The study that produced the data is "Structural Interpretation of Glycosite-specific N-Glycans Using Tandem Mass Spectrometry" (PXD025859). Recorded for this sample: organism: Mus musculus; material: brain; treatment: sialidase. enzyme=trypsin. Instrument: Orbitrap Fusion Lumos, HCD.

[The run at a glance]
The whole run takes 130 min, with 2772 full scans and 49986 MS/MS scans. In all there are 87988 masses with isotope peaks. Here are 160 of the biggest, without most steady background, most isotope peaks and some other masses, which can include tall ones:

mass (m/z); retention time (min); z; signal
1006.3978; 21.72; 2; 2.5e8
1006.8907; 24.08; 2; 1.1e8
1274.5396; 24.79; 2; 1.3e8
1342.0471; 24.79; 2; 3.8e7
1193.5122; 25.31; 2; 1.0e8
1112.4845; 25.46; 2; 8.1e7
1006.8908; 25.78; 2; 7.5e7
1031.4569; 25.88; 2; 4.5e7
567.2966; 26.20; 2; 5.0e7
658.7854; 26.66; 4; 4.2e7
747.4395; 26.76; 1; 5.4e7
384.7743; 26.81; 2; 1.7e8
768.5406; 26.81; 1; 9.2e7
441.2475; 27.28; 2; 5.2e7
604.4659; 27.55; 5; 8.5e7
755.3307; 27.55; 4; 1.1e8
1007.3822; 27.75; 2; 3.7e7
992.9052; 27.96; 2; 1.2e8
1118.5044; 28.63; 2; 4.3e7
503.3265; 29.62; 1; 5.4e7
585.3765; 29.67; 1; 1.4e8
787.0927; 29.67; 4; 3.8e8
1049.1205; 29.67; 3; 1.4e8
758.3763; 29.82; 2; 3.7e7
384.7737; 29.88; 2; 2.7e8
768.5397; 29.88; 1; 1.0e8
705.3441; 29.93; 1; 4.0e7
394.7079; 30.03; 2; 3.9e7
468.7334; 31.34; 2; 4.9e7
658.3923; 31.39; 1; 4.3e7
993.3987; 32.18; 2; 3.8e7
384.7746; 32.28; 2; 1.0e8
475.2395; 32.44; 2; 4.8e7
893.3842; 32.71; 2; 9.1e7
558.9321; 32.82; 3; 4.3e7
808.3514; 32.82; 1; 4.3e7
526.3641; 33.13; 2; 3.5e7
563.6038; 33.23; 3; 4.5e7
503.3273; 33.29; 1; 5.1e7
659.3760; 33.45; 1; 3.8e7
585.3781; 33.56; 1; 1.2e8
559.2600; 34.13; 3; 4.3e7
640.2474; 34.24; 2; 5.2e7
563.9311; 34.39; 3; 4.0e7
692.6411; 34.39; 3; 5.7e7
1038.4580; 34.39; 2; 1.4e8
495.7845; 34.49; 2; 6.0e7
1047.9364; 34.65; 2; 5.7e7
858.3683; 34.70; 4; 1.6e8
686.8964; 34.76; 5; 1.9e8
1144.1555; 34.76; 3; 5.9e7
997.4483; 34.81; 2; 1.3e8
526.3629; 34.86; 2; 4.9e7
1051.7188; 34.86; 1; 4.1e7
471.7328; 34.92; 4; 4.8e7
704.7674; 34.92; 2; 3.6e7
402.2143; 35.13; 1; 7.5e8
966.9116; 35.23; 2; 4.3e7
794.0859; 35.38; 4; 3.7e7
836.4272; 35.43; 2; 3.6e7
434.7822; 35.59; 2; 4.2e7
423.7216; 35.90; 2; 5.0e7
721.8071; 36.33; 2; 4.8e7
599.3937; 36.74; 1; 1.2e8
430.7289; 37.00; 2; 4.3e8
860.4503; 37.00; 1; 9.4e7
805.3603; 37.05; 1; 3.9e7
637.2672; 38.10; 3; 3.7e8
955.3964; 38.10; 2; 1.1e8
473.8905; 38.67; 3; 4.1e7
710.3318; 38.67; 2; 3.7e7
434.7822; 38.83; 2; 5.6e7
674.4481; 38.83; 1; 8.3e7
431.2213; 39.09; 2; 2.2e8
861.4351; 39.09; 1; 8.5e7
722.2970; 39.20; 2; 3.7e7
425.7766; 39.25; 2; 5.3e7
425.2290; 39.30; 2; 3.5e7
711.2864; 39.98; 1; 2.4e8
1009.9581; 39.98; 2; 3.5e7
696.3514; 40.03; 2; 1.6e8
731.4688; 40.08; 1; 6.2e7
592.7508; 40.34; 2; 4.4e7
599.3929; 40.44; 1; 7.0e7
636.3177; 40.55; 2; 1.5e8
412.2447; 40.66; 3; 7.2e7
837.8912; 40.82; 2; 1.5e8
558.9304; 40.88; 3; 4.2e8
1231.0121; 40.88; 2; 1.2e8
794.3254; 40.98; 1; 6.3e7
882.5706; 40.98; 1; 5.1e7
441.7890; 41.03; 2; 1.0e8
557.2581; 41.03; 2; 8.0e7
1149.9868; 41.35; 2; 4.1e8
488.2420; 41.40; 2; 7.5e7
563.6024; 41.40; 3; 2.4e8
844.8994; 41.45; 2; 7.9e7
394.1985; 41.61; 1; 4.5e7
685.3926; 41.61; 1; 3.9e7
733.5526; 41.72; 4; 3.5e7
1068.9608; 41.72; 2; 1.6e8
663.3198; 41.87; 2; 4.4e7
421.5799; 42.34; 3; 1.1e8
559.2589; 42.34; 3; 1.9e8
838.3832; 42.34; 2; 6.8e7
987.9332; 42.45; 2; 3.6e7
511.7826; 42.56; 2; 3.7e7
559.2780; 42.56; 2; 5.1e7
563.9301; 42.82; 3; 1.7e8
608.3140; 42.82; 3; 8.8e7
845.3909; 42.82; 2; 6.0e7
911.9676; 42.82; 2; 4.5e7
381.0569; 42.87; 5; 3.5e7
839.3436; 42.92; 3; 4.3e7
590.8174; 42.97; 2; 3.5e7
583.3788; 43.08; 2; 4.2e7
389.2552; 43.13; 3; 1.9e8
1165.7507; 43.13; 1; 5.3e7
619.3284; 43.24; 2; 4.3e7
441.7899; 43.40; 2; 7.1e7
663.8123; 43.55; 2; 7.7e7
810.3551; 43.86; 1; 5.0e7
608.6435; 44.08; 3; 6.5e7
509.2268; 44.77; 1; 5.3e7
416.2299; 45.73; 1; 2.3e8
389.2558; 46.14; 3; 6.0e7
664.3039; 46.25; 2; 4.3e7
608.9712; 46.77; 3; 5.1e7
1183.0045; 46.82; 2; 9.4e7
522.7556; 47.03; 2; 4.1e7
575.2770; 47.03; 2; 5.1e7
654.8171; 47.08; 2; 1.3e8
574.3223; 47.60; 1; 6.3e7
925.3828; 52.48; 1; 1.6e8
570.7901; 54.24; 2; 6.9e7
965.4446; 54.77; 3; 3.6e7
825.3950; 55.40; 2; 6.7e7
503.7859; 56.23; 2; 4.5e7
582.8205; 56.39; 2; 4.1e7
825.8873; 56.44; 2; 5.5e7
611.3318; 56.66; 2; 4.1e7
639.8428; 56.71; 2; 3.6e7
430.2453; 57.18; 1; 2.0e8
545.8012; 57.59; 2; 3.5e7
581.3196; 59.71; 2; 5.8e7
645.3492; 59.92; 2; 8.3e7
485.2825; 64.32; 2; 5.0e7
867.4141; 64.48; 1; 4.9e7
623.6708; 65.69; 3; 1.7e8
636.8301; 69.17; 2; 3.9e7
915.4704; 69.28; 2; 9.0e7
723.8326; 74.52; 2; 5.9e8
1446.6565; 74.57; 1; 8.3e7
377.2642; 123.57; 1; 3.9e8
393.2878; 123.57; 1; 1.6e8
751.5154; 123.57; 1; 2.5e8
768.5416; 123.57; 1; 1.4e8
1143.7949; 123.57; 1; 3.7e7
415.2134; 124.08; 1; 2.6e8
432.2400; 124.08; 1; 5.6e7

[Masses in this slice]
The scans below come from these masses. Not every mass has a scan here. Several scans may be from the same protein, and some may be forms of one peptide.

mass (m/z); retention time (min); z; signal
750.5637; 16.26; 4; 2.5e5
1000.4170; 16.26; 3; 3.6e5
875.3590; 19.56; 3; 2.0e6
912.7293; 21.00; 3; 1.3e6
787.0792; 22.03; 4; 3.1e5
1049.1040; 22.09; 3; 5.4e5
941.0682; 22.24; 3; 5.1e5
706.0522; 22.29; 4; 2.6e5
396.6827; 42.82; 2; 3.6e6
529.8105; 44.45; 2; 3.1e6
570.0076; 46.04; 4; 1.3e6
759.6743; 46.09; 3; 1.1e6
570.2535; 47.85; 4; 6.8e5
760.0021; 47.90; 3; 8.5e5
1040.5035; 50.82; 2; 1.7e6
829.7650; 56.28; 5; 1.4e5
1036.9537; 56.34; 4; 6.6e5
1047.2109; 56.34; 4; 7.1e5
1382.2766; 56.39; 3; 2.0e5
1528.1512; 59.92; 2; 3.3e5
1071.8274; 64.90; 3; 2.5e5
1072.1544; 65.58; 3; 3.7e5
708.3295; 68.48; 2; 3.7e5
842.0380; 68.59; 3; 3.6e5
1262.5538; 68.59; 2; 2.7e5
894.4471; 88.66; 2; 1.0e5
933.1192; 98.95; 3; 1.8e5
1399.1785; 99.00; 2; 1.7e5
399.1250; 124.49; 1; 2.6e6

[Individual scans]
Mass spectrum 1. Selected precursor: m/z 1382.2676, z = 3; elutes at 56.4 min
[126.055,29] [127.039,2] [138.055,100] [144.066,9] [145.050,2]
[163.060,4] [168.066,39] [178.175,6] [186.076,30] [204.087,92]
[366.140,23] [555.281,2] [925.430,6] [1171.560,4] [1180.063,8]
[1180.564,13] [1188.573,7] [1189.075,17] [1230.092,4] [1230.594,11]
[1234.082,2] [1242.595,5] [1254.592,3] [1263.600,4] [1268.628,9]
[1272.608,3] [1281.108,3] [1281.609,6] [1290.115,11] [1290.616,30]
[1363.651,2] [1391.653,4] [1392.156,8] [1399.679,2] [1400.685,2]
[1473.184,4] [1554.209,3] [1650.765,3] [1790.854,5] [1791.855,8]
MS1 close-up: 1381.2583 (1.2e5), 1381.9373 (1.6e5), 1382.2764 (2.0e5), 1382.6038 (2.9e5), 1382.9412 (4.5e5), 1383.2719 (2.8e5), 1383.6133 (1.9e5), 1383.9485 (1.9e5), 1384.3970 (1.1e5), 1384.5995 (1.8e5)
Assigned peaks: [(138.055, "oxonium HexNAc fragment"), (204.087, "oxonium HexNAc"), (168.066, "oxonium HexNAc-2H2O"), (1290.616, "Y1++ isotope"), (186.076, "oxonium HexNAc-H2O"), (366.140, "oxonium HexHexNAc"), (1290.115, "Y1++"), (144.066, "oxonium HexNAc fragment"), (1392.156, "Y2++ isotope"), (1791.855, "b15 isotope"), (925.430, "b8"), (1790.854, "b15"), (1171.560, "b10"), (1391.653, "Y2++"), (1650.765, "y14-NH3"), (1400.685, "b12 isotope"), (555.281, "b4"), (1399.679, "b12")]
Proposed sequence: HNFRPGTDFVVEYIDSNHTK plus an N-glycan near 1769 Da; its composition is open
P(correct): 0.90
Protein: Neurofascin (Nfasc, Q810U3)

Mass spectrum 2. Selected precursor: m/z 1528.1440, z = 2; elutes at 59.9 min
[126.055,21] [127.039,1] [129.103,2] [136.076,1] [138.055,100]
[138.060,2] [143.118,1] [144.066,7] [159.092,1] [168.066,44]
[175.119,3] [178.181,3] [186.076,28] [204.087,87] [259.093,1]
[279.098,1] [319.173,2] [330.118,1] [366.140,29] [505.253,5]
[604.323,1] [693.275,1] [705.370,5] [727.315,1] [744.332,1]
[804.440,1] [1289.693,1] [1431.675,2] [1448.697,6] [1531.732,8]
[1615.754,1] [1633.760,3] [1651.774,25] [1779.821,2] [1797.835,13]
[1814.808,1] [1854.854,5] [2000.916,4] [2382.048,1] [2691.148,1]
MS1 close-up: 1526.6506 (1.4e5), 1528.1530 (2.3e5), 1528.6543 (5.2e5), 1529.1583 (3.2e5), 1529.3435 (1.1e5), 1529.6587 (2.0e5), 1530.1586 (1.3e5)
Assigned peaks: [(138.055, "oxonium HexNAc fragment"), (204.087, "oxonium HexNAc"), (168.066, "oxonium HexNAc-2H2O"), (366.140, "oxonium HexHexNAc"), (186.076, "oxonium HexNAc-H2O"), (1651.774, "Y1"), (1797.835, "Y1+Fuc"), (144.066, "oxonium HexNAc fragment"), (1448.697, "Y0"), (1854.854, "Y2"), (705.370, "y6"), (505.253, "y4"), (2000.916, "Y2+Fuc"), (175.119, "y1"), (319.173, "y3"), (159.092, "immonium W"), (604.323, "y5"), (804.440, "y7"), (744.332, "b6")]
Proposed sequence: ETWNN[Glycan:HexNAc4Hex4Fuc1]VTVWGSR
P(correct): 0.90
Protein: Neurofascin (Nfasc, Q810U3)

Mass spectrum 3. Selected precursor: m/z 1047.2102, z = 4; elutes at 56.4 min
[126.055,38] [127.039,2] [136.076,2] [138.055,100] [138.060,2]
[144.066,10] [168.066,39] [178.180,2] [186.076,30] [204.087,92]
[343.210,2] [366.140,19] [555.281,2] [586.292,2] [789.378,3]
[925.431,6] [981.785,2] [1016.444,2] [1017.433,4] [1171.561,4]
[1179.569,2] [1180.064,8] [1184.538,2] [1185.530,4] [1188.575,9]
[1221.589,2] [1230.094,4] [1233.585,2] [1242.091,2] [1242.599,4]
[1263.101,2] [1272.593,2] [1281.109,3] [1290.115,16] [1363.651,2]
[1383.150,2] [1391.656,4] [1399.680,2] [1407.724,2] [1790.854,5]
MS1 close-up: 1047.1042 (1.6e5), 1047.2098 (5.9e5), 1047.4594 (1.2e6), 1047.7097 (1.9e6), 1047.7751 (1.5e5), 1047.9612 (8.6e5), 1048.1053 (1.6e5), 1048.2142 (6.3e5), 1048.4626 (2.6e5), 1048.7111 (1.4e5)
Assigned peaks: [(138.055, "oxonium HexNAc fragment"), (204.087, "oxonium HexNAc"), (168.066, "oxonium HexNAc-2H2O"), (186.076, "oxonium HexNAc-H2O"), (366.140, "oxonium HexHexNAc"), (1290.115, "Y1++"), (144.066, "oxonium HexNAc fragment"), (925.431, "b8"), (1790.854, "b15"), (1171.561, "b10"), (1391.656, "Y2++"), (136.076, "immonium Y"), (1399.680, "b12"), (586.292, "y5"), (555.281, "b4")]
Proposed sequence: HNFRPGTDFVVEYIDSNHTK, glycosylated (about 1810 Da of glycan, composition uncertain)
P(correct): 0.90
Protein: Neurofascin (Nfasc, Q810U3)

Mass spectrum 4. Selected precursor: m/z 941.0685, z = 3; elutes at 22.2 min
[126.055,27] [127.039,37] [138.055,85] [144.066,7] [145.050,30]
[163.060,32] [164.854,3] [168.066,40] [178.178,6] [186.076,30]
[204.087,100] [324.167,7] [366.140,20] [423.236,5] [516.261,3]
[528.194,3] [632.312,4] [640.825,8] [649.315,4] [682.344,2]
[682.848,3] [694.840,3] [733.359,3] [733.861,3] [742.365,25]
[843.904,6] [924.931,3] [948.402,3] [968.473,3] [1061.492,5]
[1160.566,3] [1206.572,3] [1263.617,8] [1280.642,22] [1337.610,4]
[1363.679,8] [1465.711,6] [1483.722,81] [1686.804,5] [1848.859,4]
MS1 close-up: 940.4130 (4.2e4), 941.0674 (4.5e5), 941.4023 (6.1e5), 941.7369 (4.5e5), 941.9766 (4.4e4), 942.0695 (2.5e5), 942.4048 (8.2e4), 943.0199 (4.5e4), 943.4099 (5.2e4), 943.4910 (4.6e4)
Assigned peaks: [(204.087, "oxonium HexNAc"), (138.055, "oxonium HexNAc fragment"), (1483.722, "Y1"), (168.066, "oxonium HexNAc-2H2O"), (186.076, "oxonium HexNAc-H2O"), (742.365, "Y1++"), (1280.642, "Y0"), (366.140, "oxonium HexHexNAc"), (640.825, "Y0++"), (144.066, "oxonium HexNAc fragment"), (324.167, "b3"), (843.904, "Y2++"), (1686.804, "Y2"), (423.236, "b4"), (1848.859, "Y3"), (924.931, "Y3++"), (516.261, "y4"), (528.194, "oxonium Hex2HexNAc")]
Proposed sequence: VSHVLNDTHMK carrying about 1541 Da of N-glycan of unsettled composition
P(correct): 0.90
Protein: Plexin-C1 (Plxnc1, Q9QZC2)

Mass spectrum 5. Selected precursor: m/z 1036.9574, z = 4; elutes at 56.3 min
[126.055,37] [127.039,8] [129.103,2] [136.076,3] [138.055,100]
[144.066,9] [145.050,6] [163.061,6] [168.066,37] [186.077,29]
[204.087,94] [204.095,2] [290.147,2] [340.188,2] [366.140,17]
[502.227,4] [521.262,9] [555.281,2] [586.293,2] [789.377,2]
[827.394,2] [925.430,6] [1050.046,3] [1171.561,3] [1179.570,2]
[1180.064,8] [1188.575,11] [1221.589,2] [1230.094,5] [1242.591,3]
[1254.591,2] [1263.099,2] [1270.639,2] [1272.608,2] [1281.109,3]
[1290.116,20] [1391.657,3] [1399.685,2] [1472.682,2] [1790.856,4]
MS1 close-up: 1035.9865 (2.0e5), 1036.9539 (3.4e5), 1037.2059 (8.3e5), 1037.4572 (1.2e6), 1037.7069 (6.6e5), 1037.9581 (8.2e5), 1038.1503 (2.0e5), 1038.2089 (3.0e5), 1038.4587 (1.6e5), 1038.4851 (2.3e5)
Assigned peaks: [(138.055, "oxonium HexNAc fragment"), (204.087, "oxonium HexNAc"), (168.066, "oxonium HexNAc-2H2O"), (186.077, "oxonium HexNAc-H2O"), (1290.116, "Y1++"), (366.140, "oxonium HexHexNAc"), (144.066, "oxonium HexNAc fragment"), (925.430, "b8"), (1790.856, "b15"), (1171.561, "b10"), (1391.657, "Y2++"), (136.076, "immonium Y"), (1399.685, "b12"), (1472.682, "Y3++"), (129.103, "y1-H2O"), (586.293, "y5"), (555.281, "b4"), (1270.639, "b11")]
Proposed sequence: HNFRPGTDFVVEYIDSNHTK, glycosylated (about 1769 Da of glycan, composition uncertain)
P(correct): 0.90
Protein: Neurofascin (Nfasc, Q810U3)

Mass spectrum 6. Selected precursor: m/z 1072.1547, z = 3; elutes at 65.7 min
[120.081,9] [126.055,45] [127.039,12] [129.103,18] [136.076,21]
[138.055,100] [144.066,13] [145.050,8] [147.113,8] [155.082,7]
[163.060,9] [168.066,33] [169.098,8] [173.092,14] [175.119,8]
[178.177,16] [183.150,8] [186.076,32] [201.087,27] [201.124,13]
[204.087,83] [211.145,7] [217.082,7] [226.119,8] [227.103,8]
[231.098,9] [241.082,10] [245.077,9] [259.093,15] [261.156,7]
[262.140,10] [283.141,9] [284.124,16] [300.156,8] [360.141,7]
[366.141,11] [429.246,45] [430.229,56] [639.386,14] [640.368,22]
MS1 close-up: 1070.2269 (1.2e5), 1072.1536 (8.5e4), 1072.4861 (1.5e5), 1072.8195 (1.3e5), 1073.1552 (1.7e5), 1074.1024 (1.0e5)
Assigned peaks: [(430.229, "y4"), (201.087, "b2"), (640.368, "y6"), (129.103, "y1-H2O"), (173.092, "a2"), (262.140, "y2"), (147.113, "y1"), (300.156, "b3")]
Proposed sequence: AEVTEEVEDGKEEDEEEEAENALPIPAN[Deamidated]K
P(correct): 0.20
Other possibilities: AEVTEEVEDGKEEDEEEEAEN[Deamidated]ALPIPANK, 0.20; AEVTEEVEDGKEEDEEEEAENALPIPANK at M+1, 0.10
Protein: STE20-like serine/threonine-protein kinase (Slk, O54988), if the peptide is right

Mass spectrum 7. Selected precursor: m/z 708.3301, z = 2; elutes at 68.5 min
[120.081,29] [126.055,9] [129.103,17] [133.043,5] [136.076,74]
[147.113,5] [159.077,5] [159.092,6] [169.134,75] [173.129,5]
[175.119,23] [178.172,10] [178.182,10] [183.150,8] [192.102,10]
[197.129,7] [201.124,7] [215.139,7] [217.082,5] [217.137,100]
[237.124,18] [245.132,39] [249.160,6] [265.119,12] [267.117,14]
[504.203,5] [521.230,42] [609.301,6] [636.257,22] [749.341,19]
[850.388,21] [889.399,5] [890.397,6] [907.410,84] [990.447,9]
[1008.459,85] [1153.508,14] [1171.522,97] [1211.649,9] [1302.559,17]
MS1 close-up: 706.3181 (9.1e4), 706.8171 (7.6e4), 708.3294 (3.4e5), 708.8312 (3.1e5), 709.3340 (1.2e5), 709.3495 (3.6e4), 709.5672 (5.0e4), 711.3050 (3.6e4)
Assigned peaks: [(217.137, "a2"), (1171.522, "y9"), (1008.459, "y8"), (907.410, "y7"), (136.076, "immonium Y"), (521.230, "y3"), (245.132, "b2"), (175.119, "y1"), (636.257, "y4"), (850.388, "y6"), (749.341, "y5"), (237.124, "int YT-CO"), (1302.559, "y10"), (1153.508, "y9-H2O"), (265.119, "int YT"), (990.447, "y8-H2O"), (215.139, "int TL"), (197.129, "int TL-H2O"), (159.092, "immonium W"), (890.397, "y7-H2O isotope"), (889.399, "y7-H2O"), (133.043, "immonium C(cam)"), (159.077, "int TG"), (504.203, "y3-NH3")]
Proposed sequence: IMYTGTLDC[Carbamidomethyl]WR
P(correct): 0.99
Protein: ADP/ATP translocase 1 (Slc25a4, P48962) (or a close relative)

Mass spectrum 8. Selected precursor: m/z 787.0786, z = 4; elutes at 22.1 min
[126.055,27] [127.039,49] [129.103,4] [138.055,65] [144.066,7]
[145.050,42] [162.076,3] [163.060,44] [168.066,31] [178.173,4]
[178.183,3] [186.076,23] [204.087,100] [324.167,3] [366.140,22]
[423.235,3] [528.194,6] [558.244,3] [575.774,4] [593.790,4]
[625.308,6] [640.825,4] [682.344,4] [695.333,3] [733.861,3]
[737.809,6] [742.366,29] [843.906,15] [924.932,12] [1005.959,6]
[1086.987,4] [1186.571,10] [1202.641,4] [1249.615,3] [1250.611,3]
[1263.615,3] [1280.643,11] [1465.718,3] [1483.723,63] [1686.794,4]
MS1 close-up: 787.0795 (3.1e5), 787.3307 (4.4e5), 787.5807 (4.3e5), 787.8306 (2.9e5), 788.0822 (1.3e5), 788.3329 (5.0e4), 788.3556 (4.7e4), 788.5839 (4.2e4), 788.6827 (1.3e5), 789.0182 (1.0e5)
Assigned peaks: [(204.087, "oxonium HexNAc"), (138.055, "oxonium HexNAc fragment"), (1483.723, "Y1"), (168.066, "oxonium HexNAc-2H2O"), (742.366, "Y1++"), (186.076, "oxonium HexNAc-H2O"), (366.140, "oxonium HexHexNAc"), (843.906, "Y2++"), (924.932, "Y3++"), (1280.643, "Y0"), (144.066, "oxonium HexNAc fragment"), (1005.959, "Y4++"), (528.194, "oxonium Hex2HexNAc"), (640.825, "Y0++"), (129.103, "y1-H2O"), (1686.794, "Y2"), (1086.987, "Y5++"), (423.235, "b4"), (324.167, "b3")]
Proposed sequence: VSHVLN[Glycan:HexNAc2Hex9]DTHMK
P(correct): 0.90
Protein: Plexin-C1 (Plxnc1, Q9QZC2)

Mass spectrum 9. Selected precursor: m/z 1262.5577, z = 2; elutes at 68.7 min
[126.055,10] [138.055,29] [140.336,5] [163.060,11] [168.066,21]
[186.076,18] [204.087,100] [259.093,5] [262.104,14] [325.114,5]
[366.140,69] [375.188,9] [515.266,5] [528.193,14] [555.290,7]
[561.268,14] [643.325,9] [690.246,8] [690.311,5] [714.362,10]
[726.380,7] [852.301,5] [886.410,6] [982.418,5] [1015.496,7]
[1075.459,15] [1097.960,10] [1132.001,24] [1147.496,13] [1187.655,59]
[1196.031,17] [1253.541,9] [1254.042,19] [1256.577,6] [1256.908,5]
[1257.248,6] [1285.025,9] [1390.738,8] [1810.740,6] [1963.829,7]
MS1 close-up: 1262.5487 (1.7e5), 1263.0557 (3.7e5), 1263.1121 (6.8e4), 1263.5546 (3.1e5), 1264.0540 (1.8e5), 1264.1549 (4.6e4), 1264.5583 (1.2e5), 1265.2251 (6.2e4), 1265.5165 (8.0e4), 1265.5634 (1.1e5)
Assigned peaks: [(1132.001, "b22++"), (1254.042, "prec-NH3++"), (1196.031, "b23++"), (1075.459, "b21++"), (262.104, "y2"), (561.268, "y4"), (1147.496, "y22++"), (714.362, "b8"), (1097.960, "y21++"), (375.188, "y3"), (1253.541, "prec-H2O++"), (643.325, "b7"), (1963.829, "b20"), (1810.740, "y16"), (886.410, "b10"), (982.418, "b20++"), (515.266, "b6"), (690.311, "y5")]
Proposed sequence: MVVGGAQAGDAGTYH[Oxidation]C[Carbamidomethyl]TAAEWIQD
P(correct): 0.90
Protein: Immunoglobulin superfamily member 8 (IGSF8, Q969P0, Homo sapiens)

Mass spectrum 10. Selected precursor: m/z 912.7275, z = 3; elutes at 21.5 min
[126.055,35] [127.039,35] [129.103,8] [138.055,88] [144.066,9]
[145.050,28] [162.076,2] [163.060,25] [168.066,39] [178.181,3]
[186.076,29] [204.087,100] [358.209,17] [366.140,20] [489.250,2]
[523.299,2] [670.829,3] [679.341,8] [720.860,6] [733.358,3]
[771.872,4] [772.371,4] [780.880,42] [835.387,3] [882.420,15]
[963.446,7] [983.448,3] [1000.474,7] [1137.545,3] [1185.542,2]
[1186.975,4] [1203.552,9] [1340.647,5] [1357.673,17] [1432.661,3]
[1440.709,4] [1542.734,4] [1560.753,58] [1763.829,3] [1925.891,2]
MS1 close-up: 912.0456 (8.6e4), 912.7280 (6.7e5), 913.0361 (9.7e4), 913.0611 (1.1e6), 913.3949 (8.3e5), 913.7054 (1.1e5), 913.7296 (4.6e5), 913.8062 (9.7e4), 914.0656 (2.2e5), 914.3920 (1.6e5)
Assigned peaks: [(204.087, "oxonium HexNAc"), (138.055, "oxonium HexNAc fragment"), (1560.753, "Y1"), (780.880, "Y1++"), (168.066, "oxonium HexNAc-2H2O"), (186.076, "oxonium HexNAc-H2O"), (366.140, "oxonium HexHexNAc"), (358.209, "y3"), (1357.673, "Y0"), (882.420, "Y2++"), (144.066, "oxonium HexNAc fragment"), (679.341, "Y0++"), (129.103, "y1-H2O"), (963.446, "Y3++"), (1000.474, "b9"), (835.387, "y7"), (1763.829, "Y2"), (983.448, "b9-NH3"), (523.299, "b5"), (1925.891, "Y3"), (489.250, "y4")]
Proposed sequence: KSVAHNMTMPNK, glycosylated (about 1378 Da of glycan, composition uncertain)
P(correct): 0.90
Protein: Gamma-aminobutyric acid receptor subunit alpha-1 (Gabra1, P62812) (or a close relative)

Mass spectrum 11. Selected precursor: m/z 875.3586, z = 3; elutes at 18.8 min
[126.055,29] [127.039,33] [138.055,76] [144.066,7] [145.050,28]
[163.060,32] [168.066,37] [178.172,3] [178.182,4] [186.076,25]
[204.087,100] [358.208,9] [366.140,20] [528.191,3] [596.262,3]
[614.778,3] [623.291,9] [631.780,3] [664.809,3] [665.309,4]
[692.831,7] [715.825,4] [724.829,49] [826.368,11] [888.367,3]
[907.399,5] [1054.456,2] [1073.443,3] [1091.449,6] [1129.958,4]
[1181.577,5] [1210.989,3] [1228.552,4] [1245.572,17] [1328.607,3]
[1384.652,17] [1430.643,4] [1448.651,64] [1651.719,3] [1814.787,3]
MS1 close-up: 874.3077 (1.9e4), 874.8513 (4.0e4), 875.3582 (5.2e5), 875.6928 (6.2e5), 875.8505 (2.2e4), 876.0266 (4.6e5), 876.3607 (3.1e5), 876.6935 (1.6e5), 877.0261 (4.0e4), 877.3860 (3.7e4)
Assigned peaks: nothing assigned
Proposed sequence: not identified

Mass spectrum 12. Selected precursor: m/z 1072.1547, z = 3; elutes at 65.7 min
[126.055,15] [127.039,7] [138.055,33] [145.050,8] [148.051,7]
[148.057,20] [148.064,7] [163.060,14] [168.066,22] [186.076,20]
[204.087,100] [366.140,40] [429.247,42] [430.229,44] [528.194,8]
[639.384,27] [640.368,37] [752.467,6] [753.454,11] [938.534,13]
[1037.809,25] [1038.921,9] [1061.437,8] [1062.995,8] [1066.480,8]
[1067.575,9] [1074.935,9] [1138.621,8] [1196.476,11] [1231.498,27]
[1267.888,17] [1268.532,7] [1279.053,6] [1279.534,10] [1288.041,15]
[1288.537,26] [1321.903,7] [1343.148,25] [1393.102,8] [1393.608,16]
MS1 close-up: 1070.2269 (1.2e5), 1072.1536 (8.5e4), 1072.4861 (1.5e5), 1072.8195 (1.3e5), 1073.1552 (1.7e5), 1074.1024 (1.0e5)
Assigned peaks: [(430.229, "y4"), (640.368, "y6"), (1231.498, "b22++"), (1288.537, "b23++ isotope"), (1393.608, "b25++ isotope"), (1288.041, "b23++"), (938.534, "y9"), (753.454, "y7"), (1279.534, "b23-NH3++"), (1067.575, "y10"), (1038.921, "b18++"), (1066.480, "prec-NH3+++"), (1138.621, "y11"), (1393.102, "b25++")]
Proposed sequence: AEVTEEVEDGKEEDEEEEAENALPIPAN[Deamidated]K
P(correct): 0.40
Protein: STE20-like serine/threonine-protein kinase (Slk, O54988), if the peptide is right

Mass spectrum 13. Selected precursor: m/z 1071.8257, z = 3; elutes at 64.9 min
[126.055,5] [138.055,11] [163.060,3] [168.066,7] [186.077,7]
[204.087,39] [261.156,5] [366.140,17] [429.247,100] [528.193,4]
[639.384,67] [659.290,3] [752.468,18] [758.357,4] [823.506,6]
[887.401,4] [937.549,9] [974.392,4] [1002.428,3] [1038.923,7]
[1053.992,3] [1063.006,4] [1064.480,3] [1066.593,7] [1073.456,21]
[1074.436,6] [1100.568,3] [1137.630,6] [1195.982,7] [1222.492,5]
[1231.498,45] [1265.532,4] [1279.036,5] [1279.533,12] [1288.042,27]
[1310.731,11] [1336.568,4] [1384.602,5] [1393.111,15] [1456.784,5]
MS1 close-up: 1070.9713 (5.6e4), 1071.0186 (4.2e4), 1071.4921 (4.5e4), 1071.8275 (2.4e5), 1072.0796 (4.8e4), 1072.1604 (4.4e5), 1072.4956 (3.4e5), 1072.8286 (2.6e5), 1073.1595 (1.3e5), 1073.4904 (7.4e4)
Assigned peaks: [(429.247, "y4"), (639.384, "y6"), (1231.498, "b22++"), (1288.042, "b23++"), (752.468, "y7"), (1393.111, "b25++"), (1279.533, "b23-NH3++"), (937.549, "y9"), (1195.982, "b21++"), (1066.593, "y10"), (1038.923, "b18++"), (1137.630, "y11"), (823.506, "y8"), (1074.436, "b19++"), (261.156, "y2"), (1279.036, "b23-H2O++"), (1222.492, "b22-H2O++"), (1384.602, "b25-NH3++"), (758.357, "b7"), (1336.568, "b24++"), (974.392, "b17++"), (887.401, "b8"), (659.290, "b6"), (1002.428, "b9")]
Proposed sequence: AEVTEEVEDGKEEDEEEEAENALPIPANK
P(correct): 0.99
Protein: STE20-like serine/threonine-protein kinase (Slk, O54988)

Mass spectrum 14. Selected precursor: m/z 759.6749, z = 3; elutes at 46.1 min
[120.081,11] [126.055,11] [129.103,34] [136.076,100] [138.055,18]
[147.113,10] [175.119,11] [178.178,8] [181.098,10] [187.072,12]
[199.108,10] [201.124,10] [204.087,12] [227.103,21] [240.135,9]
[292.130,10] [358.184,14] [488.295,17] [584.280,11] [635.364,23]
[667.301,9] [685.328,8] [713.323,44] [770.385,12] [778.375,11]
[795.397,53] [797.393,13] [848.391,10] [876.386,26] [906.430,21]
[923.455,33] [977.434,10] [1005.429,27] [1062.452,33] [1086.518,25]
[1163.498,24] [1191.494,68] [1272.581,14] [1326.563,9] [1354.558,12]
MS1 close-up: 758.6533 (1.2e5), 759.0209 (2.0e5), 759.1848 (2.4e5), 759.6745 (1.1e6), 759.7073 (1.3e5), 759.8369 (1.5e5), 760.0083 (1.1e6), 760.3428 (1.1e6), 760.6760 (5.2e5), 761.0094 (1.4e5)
Assigned peaks: [(136.076, "immonium Y"), (1191.494, "b11"), (795.397, "y6"), (713.323, "b7"), (129.103, "y1-H2O"), (1062.452, "b10"), (923.455, "y7"), (1005.429, "b9"), (876.386, "b8"), (1086.518, "y8"), (1163.498, "a11"), (635.364, "y5"), (906.430, "y7-NH3"), (227.103, "int PE"), (488.295, "y4"), (358.184, "b4"), (1272.581, "y10"), (187.072, "int EG"), (1354.558, "b12"), (778.375, "y6-NH3"), (584.280, "b6"), (120.081, "immonium F"), (977.434, "a9"), (199.108, "int PE-CO"), (848.391, "a8"), (292.130, "int YQ"), (147.113, "y1"), (1326.563, "a12"), (685.328, "a7")]
Proposed sequence: SGGRPEEYEGEYQC[Carbamidomethyl]FARNK
P(correct): 0.99
Protein: Neurofascin (Nfasc, Q810U3)

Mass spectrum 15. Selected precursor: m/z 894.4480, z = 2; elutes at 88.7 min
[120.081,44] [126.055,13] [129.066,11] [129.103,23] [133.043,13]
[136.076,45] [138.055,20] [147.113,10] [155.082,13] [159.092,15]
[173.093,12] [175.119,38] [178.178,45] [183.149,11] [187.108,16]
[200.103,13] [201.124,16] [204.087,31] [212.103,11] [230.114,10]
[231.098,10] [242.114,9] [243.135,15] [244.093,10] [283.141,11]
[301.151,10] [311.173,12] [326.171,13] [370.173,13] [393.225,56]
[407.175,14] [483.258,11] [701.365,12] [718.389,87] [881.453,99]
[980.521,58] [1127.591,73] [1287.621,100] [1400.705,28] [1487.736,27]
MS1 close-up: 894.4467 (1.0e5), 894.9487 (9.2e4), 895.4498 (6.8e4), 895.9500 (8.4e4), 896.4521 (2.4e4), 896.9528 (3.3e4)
Assigned peaks: [(1287.621, "y10"), (881.453, "y7"), (718.389, "y6"), (1127.591, "y9"), (980.521, "y8"), (393.225, "y3"), (136.076, "immonium Y"), (120.081, "immonium F"), (175.119, "y1"), (1400.705, "y11"), (1487.736, "y12"), (201.124, "int SL"), (407.175, "int C[Carbamidomethyl]FV"), (370.173, "b5-H2O"), (155.082, "int AT-H2O"), (133.043, "immonium C(cam)"), (200.103, "b3"), (326.171, "int PLD"), (173.093, "int AT"), (701.365, "y6-NH3"), (483.258, "b6-H2O"), (212.103, "int GAT-H2O"), (283.141, "b4-H2O"), (129.066, "b2"), (230.114, "int GAT"), (301.151, "b4")]
Proposed sequence: AGATSLC[Carbamidomethyl]FVYPLDFAR
P(correct): 0.99
Protein: ADP/ATP translocase 1 (Slc25a4, P48962) (or a close relative)

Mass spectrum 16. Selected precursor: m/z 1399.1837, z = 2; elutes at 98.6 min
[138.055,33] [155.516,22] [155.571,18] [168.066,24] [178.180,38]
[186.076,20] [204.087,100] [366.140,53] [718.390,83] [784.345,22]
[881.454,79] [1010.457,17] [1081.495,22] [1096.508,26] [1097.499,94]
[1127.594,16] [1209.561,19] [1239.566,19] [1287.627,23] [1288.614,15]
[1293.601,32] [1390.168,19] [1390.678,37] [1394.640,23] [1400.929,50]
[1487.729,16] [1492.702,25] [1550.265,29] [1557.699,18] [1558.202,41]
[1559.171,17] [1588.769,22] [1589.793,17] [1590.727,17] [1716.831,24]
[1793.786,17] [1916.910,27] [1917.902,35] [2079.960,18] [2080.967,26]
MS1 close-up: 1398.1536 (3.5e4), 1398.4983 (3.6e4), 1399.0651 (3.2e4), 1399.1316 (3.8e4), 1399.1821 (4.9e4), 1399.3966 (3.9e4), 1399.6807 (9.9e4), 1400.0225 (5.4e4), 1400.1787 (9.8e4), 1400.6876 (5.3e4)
Against scan 15, this peptide measures about 1009.47 Da heavier. The peaks in common include scan 15's y6, y7, y9, y10 and y12. Shifted by that mass: scan 15's b3 to 1209.561 (b14 here).
Assigned peaks: [(718.390, "y6"), (881.454, "y7"), (1390.678, "prec-NH3++"), (1917.902, "b20 isotope"), (1916.910, "b20"), (2080.967, "b21 isotope"), (1492.702, "b17-H2O"), (1716.831, "y15"), (1287.627, "y10"), (1588.769, "y13"), (1081.495, "b12"), (1390.168, "prec-H2O++"), (1209.561, "b14"), (2079.960, "b21"), (1010.457, "b11"), (1127.594, "y9"), (1487.729, "y12")]
Proposed sequence: YFAGN[Deamidated]LASGGAAGATSLC[Carbamidomethyl]FVYPLDFAR
P(correct): 0.70
Protein: ADP/ATP translocase 1 (Slc25a4, P48962) (or a close relative), if the peptide is right

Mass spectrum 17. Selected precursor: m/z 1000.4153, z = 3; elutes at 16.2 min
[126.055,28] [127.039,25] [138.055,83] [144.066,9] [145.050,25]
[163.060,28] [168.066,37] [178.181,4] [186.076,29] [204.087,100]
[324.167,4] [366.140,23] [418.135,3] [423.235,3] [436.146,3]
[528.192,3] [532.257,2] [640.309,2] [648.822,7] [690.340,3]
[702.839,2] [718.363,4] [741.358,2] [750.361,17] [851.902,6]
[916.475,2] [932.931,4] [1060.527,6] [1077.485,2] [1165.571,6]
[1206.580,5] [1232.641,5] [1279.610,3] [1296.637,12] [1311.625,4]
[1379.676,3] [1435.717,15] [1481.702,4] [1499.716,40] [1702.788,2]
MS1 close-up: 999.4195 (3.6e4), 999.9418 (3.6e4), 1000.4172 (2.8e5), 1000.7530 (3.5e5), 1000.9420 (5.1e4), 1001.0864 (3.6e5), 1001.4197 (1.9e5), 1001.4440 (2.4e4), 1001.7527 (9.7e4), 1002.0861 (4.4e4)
Assigned peaks: [(204.087, "oxonium HexNAc"), (138.055, "oxonium HexNAc fragment"), (1499.716, "Y1"), (168.066, "oxonium HexNAc-2H2O"), (186.076, "oxonium HexNAc-H2O"), (366.140, "oxonium HexHexNAc"), (750.361, "Y1++"), (1296.637, "Y0"), (144.066, "oxonium HexNAc fragment"), (648.822, "Y0++"), (851.902, "Y2++"), (932.931, "Y3++"), (324.167, "b3"), (423.235, "b4"), (528.192, "oxonium Hex2HexNAc"), (1702.788, "Y2"), (532.257, "y4")]
Proposed sequence: VSHVLN[Glycan:HexNAc2Hex8]DTHM[Oxidation]K
P(correct): 0.90
Protein: Plexin-C1 (Plxnc1, Q9QZC2)

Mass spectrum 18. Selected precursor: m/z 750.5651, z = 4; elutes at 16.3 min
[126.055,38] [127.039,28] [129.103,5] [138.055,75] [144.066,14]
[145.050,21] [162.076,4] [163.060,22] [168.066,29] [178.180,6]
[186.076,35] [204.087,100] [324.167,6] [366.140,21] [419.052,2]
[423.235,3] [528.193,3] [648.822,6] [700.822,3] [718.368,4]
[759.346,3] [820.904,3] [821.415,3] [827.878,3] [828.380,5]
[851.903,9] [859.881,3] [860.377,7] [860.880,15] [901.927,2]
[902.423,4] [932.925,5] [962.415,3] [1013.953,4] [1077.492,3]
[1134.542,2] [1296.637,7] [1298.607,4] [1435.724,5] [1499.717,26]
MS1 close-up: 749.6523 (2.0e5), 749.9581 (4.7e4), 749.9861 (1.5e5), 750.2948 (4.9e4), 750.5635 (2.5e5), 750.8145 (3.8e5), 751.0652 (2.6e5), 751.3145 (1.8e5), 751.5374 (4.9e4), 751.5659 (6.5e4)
Assigned peaks: [(204.087, "oxonium HexNAc"), (138.055, "oxonium HexNAc fragment"), (186.076, "oxonium HexNAc-H2O"), (168.066, "oxonium HexNAc-2H2O"), (1499.717, "Y1"), (366.140, "oxonium HexHexNAc"), (144.066, "oxonium HexNAc fragment"), (851.903, "Y2++"), (1296.637, "Y0"), (324.167, "b3"), (648.822, "Y0++"), (932.925, "Y3++"), (129.103, "y1-H2O"), (1013.953, "Y4++"), (528.193, "oxonium Hex2HexNAc"), (423.235, "b4")]
Proposed sequence: VSHVLN[Glycan:HexNAc2Hex8]DTHM[Oxidation]K
P(correct): 0.90
Protein: Plexin-C1 (Plxnc1, Q9QZC2)

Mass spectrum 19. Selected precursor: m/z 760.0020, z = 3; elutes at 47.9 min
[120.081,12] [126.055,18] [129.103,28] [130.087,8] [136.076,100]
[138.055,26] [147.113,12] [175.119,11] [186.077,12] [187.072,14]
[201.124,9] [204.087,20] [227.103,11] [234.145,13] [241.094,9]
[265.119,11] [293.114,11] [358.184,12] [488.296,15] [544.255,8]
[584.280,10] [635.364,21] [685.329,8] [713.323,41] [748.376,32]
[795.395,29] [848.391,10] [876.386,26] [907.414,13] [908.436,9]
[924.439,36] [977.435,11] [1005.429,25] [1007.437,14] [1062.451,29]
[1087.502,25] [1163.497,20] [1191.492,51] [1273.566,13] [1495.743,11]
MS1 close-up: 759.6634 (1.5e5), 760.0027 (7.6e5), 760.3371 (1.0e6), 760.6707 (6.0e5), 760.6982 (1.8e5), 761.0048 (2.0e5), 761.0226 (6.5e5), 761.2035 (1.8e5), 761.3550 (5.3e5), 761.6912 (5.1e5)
Relative to scan 14, this peptide measures about 0.98 Da heavier. Shared peaks include scan 14's b8, b9, b10, b11, y1, y4, y5 and y6. Moved by the same mass: that scan's y7 to 924.439, y8 to 1087.502, y10 to 1273.566.
Assigned peaks: [(136.076, "immonium Y"), (1191.492, "b11"), (713.323, "b7"), (924.439, "y7"), (1062.451, "b10"), (795.395, "y6"), (129.103, "y1-H2O"), (876.386, "b8"), (1087.502, "y8"), (1005.429, "b9"), (635.364, "y5"), (1163.497, "a11"), (488.296, "y4"), (187.072, "int EG"), (907.414, "y7-NH3"), (1273.566, "y10"), (358.184, "b4"), (147.113, "y1"), (120.081, "immonium F"), (977.435, "a9"), (227.103, "int PE"), (293.114, "int EY"), (265.119, "int EY-CO"), (584.280, "b6"), (848.391, "a8"), (130.087, "y1-NH3"), (685.329, "a7"), (544.255, "y8++")]
Proposed sequence: SGGRPEEYEGEYQ[Deamidated]C[Carbamidomethyl]FARNK
P(correct): 0.99
Protein: Neurofascin (Nfasc, Q810U3)

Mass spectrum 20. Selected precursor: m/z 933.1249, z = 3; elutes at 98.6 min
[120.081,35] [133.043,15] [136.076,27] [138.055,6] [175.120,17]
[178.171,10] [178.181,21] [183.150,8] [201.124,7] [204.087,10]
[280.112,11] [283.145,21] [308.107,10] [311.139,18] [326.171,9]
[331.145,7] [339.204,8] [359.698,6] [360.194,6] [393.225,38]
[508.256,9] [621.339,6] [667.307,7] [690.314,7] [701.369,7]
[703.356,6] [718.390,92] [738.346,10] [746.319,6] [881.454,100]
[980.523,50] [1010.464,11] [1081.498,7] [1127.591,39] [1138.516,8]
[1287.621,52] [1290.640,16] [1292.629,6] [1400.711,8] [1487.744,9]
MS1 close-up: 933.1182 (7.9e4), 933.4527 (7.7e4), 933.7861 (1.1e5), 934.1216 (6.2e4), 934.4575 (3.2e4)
Relative to scan 15, the neutral mass is about 1009.47 Da heavier. Shared peaks include that scan's y3, y6, y7, y8, y9, y10, y11 and y12. Moved by the same mass: scan 15's b2 to 1138.516 (b13 here).
Assigned peaks: [(881.454, "y7"), (718.390, "y6"), (1287.621, "y10"), (980.523, "y8"), (1127.591, "y9"), (393.225, "y3"), (120.081, "immonium F"), (136.076, "immonium Y"), (283.145, "a2"), (311.139, "b2"), (175.120, "y1"), (133.043, "immonium C(cam)"), (1010.464, "b11"), (280.112, "int C[Carbamidomethyl]F-CO"), (738.346, "b7"), (308.107, "int C[Carbamidomethyl]F"), (326.171, "int PLD"), (1487.744, "y12"), (508.256, "y4"), (1138.516, "b13"), (1400.711, "y11"), (667.307, "b6"), (201.124, "int SL"), (1081.498, "b12"), (701.369, "y6-NH3"), (621.339, "y5"), (360.194, "int VYP"), (359.698, "y6++")]
Proposed sequence: YFAGN[Deamidated]LASGGAAGATSLC[Carbamidomethyl]FVYPLDFAR
P(correct): 0.85
Protein: ADP/ATP translocase 1 (Slc25a4, P48962) (or a close relative)

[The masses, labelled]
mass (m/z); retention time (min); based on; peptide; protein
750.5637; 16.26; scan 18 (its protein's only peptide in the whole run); VSHVLN[Glycan:HexNAc2Hex8]DTHM[Oxidation]K; Plxnc1 (rests on one peptide)
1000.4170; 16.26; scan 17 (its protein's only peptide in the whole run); VSHVLN[Glycan:HexNAc2Hex8]DTHM[Oxidation]K; Plxnc1 (rests on one peptide)
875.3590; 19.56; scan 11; unknown; -
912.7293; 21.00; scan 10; KSVAHNMTMPNK plus an N-glycan near 1378 Da; its composition is open; Gabra1 (or a close relative)
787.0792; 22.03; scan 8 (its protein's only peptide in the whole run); VSHVLN[Glycan:HexNAc2Hex9]DTHMK; Plxnc1 (rests on one peptide)
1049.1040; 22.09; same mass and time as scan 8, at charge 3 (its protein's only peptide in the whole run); VSHVLN[Glycan:HexNAc2Hex9]DTHMK; Plxnc1 (rests on one peptide)
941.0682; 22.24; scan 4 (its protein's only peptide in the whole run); VSHVLNDTHMK plus an N-glycan near 1541 Da; its composition is open; Plxnc1 (rests on one peptide)
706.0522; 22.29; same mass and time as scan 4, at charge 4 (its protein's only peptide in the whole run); VSHVLNDTHMK with an N-glycan of about 1541 Da, composition not settled; Plxnc1 (rests on one peptide)
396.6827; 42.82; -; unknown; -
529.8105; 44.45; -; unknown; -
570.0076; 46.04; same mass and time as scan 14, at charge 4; SGGRPEEYEGEYQC[Carbamidomethyl]FARNK; Nfasc
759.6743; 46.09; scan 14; SGGRPEEYEGEYQC[Carbamidomethyl]FARNK; Nfasc
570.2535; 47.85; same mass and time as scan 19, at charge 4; SGGRPEEYEGEYQ[Deamidated]C[Carbamidomethyl]FARNK; Nfasc
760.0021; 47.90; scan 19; SGGRPEEYEGEYQ[Deamidated]C[Carbamidomethyl]FARNK; Nfasc
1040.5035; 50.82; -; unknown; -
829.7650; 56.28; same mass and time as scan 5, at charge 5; HNFRPGTDFVVEYIDSNHTK plus an N-glycan near 1769 Da; its composition is open; Nfasc
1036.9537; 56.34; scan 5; HNFRPGTDFVVEYIDSNHTK carrying about 1769 Da of N-glycan of unsettled composition; Nfasc
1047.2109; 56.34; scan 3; HNFRPGTDFVVEYIDSNHTK with an N-glycan of about 1810 Da, composition not settled; Nfasc
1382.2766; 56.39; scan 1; HNFRPGTDFVVEYIDSNHTK with an N-glycan of about 1769 Da, composition not settled; Nfasc
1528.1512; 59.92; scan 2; ETWNN[Glycan:HexNAc4Hex4Fuc1]VTVWGSR; Nfasc
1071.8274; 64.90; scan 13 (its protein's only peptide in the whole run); AEVTEEVEDGKEEDEEEEAENALPIPANK; Slk (rests on one peptide)
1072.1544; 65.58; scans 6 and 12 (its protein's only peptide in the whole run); AEVTEEVEDGKEEDEEEEAENALPIPAN[Deamidated]K (only a guess); Slk, if the peptide is right (rests on one peptide)
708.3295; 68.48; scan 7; IMYTGTLDC[Carbamidomethyl]WR; Slc25a4 (or a close relative)
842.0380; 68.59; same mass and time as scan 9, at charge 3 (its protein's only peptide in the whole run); MVVGGAQAGDAGTYH[Oxidation]C[Carbamidomethyl]TAAEWIQD; IGSF8 (rests on one peptide)
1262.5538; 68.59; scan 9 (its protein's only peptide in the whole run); MVVGGAQAGDAGTYH[Oxidation]C[Carbamidomethyl]TAAEWIQD; IGSF8 (rests on one peptide)
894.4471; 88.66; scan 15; AGATSLC[Carbamidomethyl]FVYPLDFAR; Slc25a4 (or a close relative)
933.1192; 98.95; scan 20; YFAGN[Deamidated]LASGGAAGATSLC[Carbamidomethyl]FVYPLDFAR; Slc25a4 (or a close relative)
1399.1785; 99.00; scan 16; YFAGN[Deamidated]LASGGAAGATSLC[Carbamidomethyl]FVYPLDFAR (uncertain); Slc25a4 (or a close relative), if the peptide is right
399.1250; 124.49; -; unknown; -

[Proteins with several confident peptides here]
- Scans 1, 2, 3, 5, 14 and 19: 3 peptides of Neurofascin (Nfasc, Q810U3). These scans cover residues 105-123, 774-785 and 1031-1050 of its 1240 residues.
- Scans 7, 15 and 20: 3 peptides of ADP/ATP translocase 1 (Slc25a4, P48962). These scans cover residues 112-138 and 249-259 of its 298 residues. Each could also come from a close relative. Scan 16 may belong here too.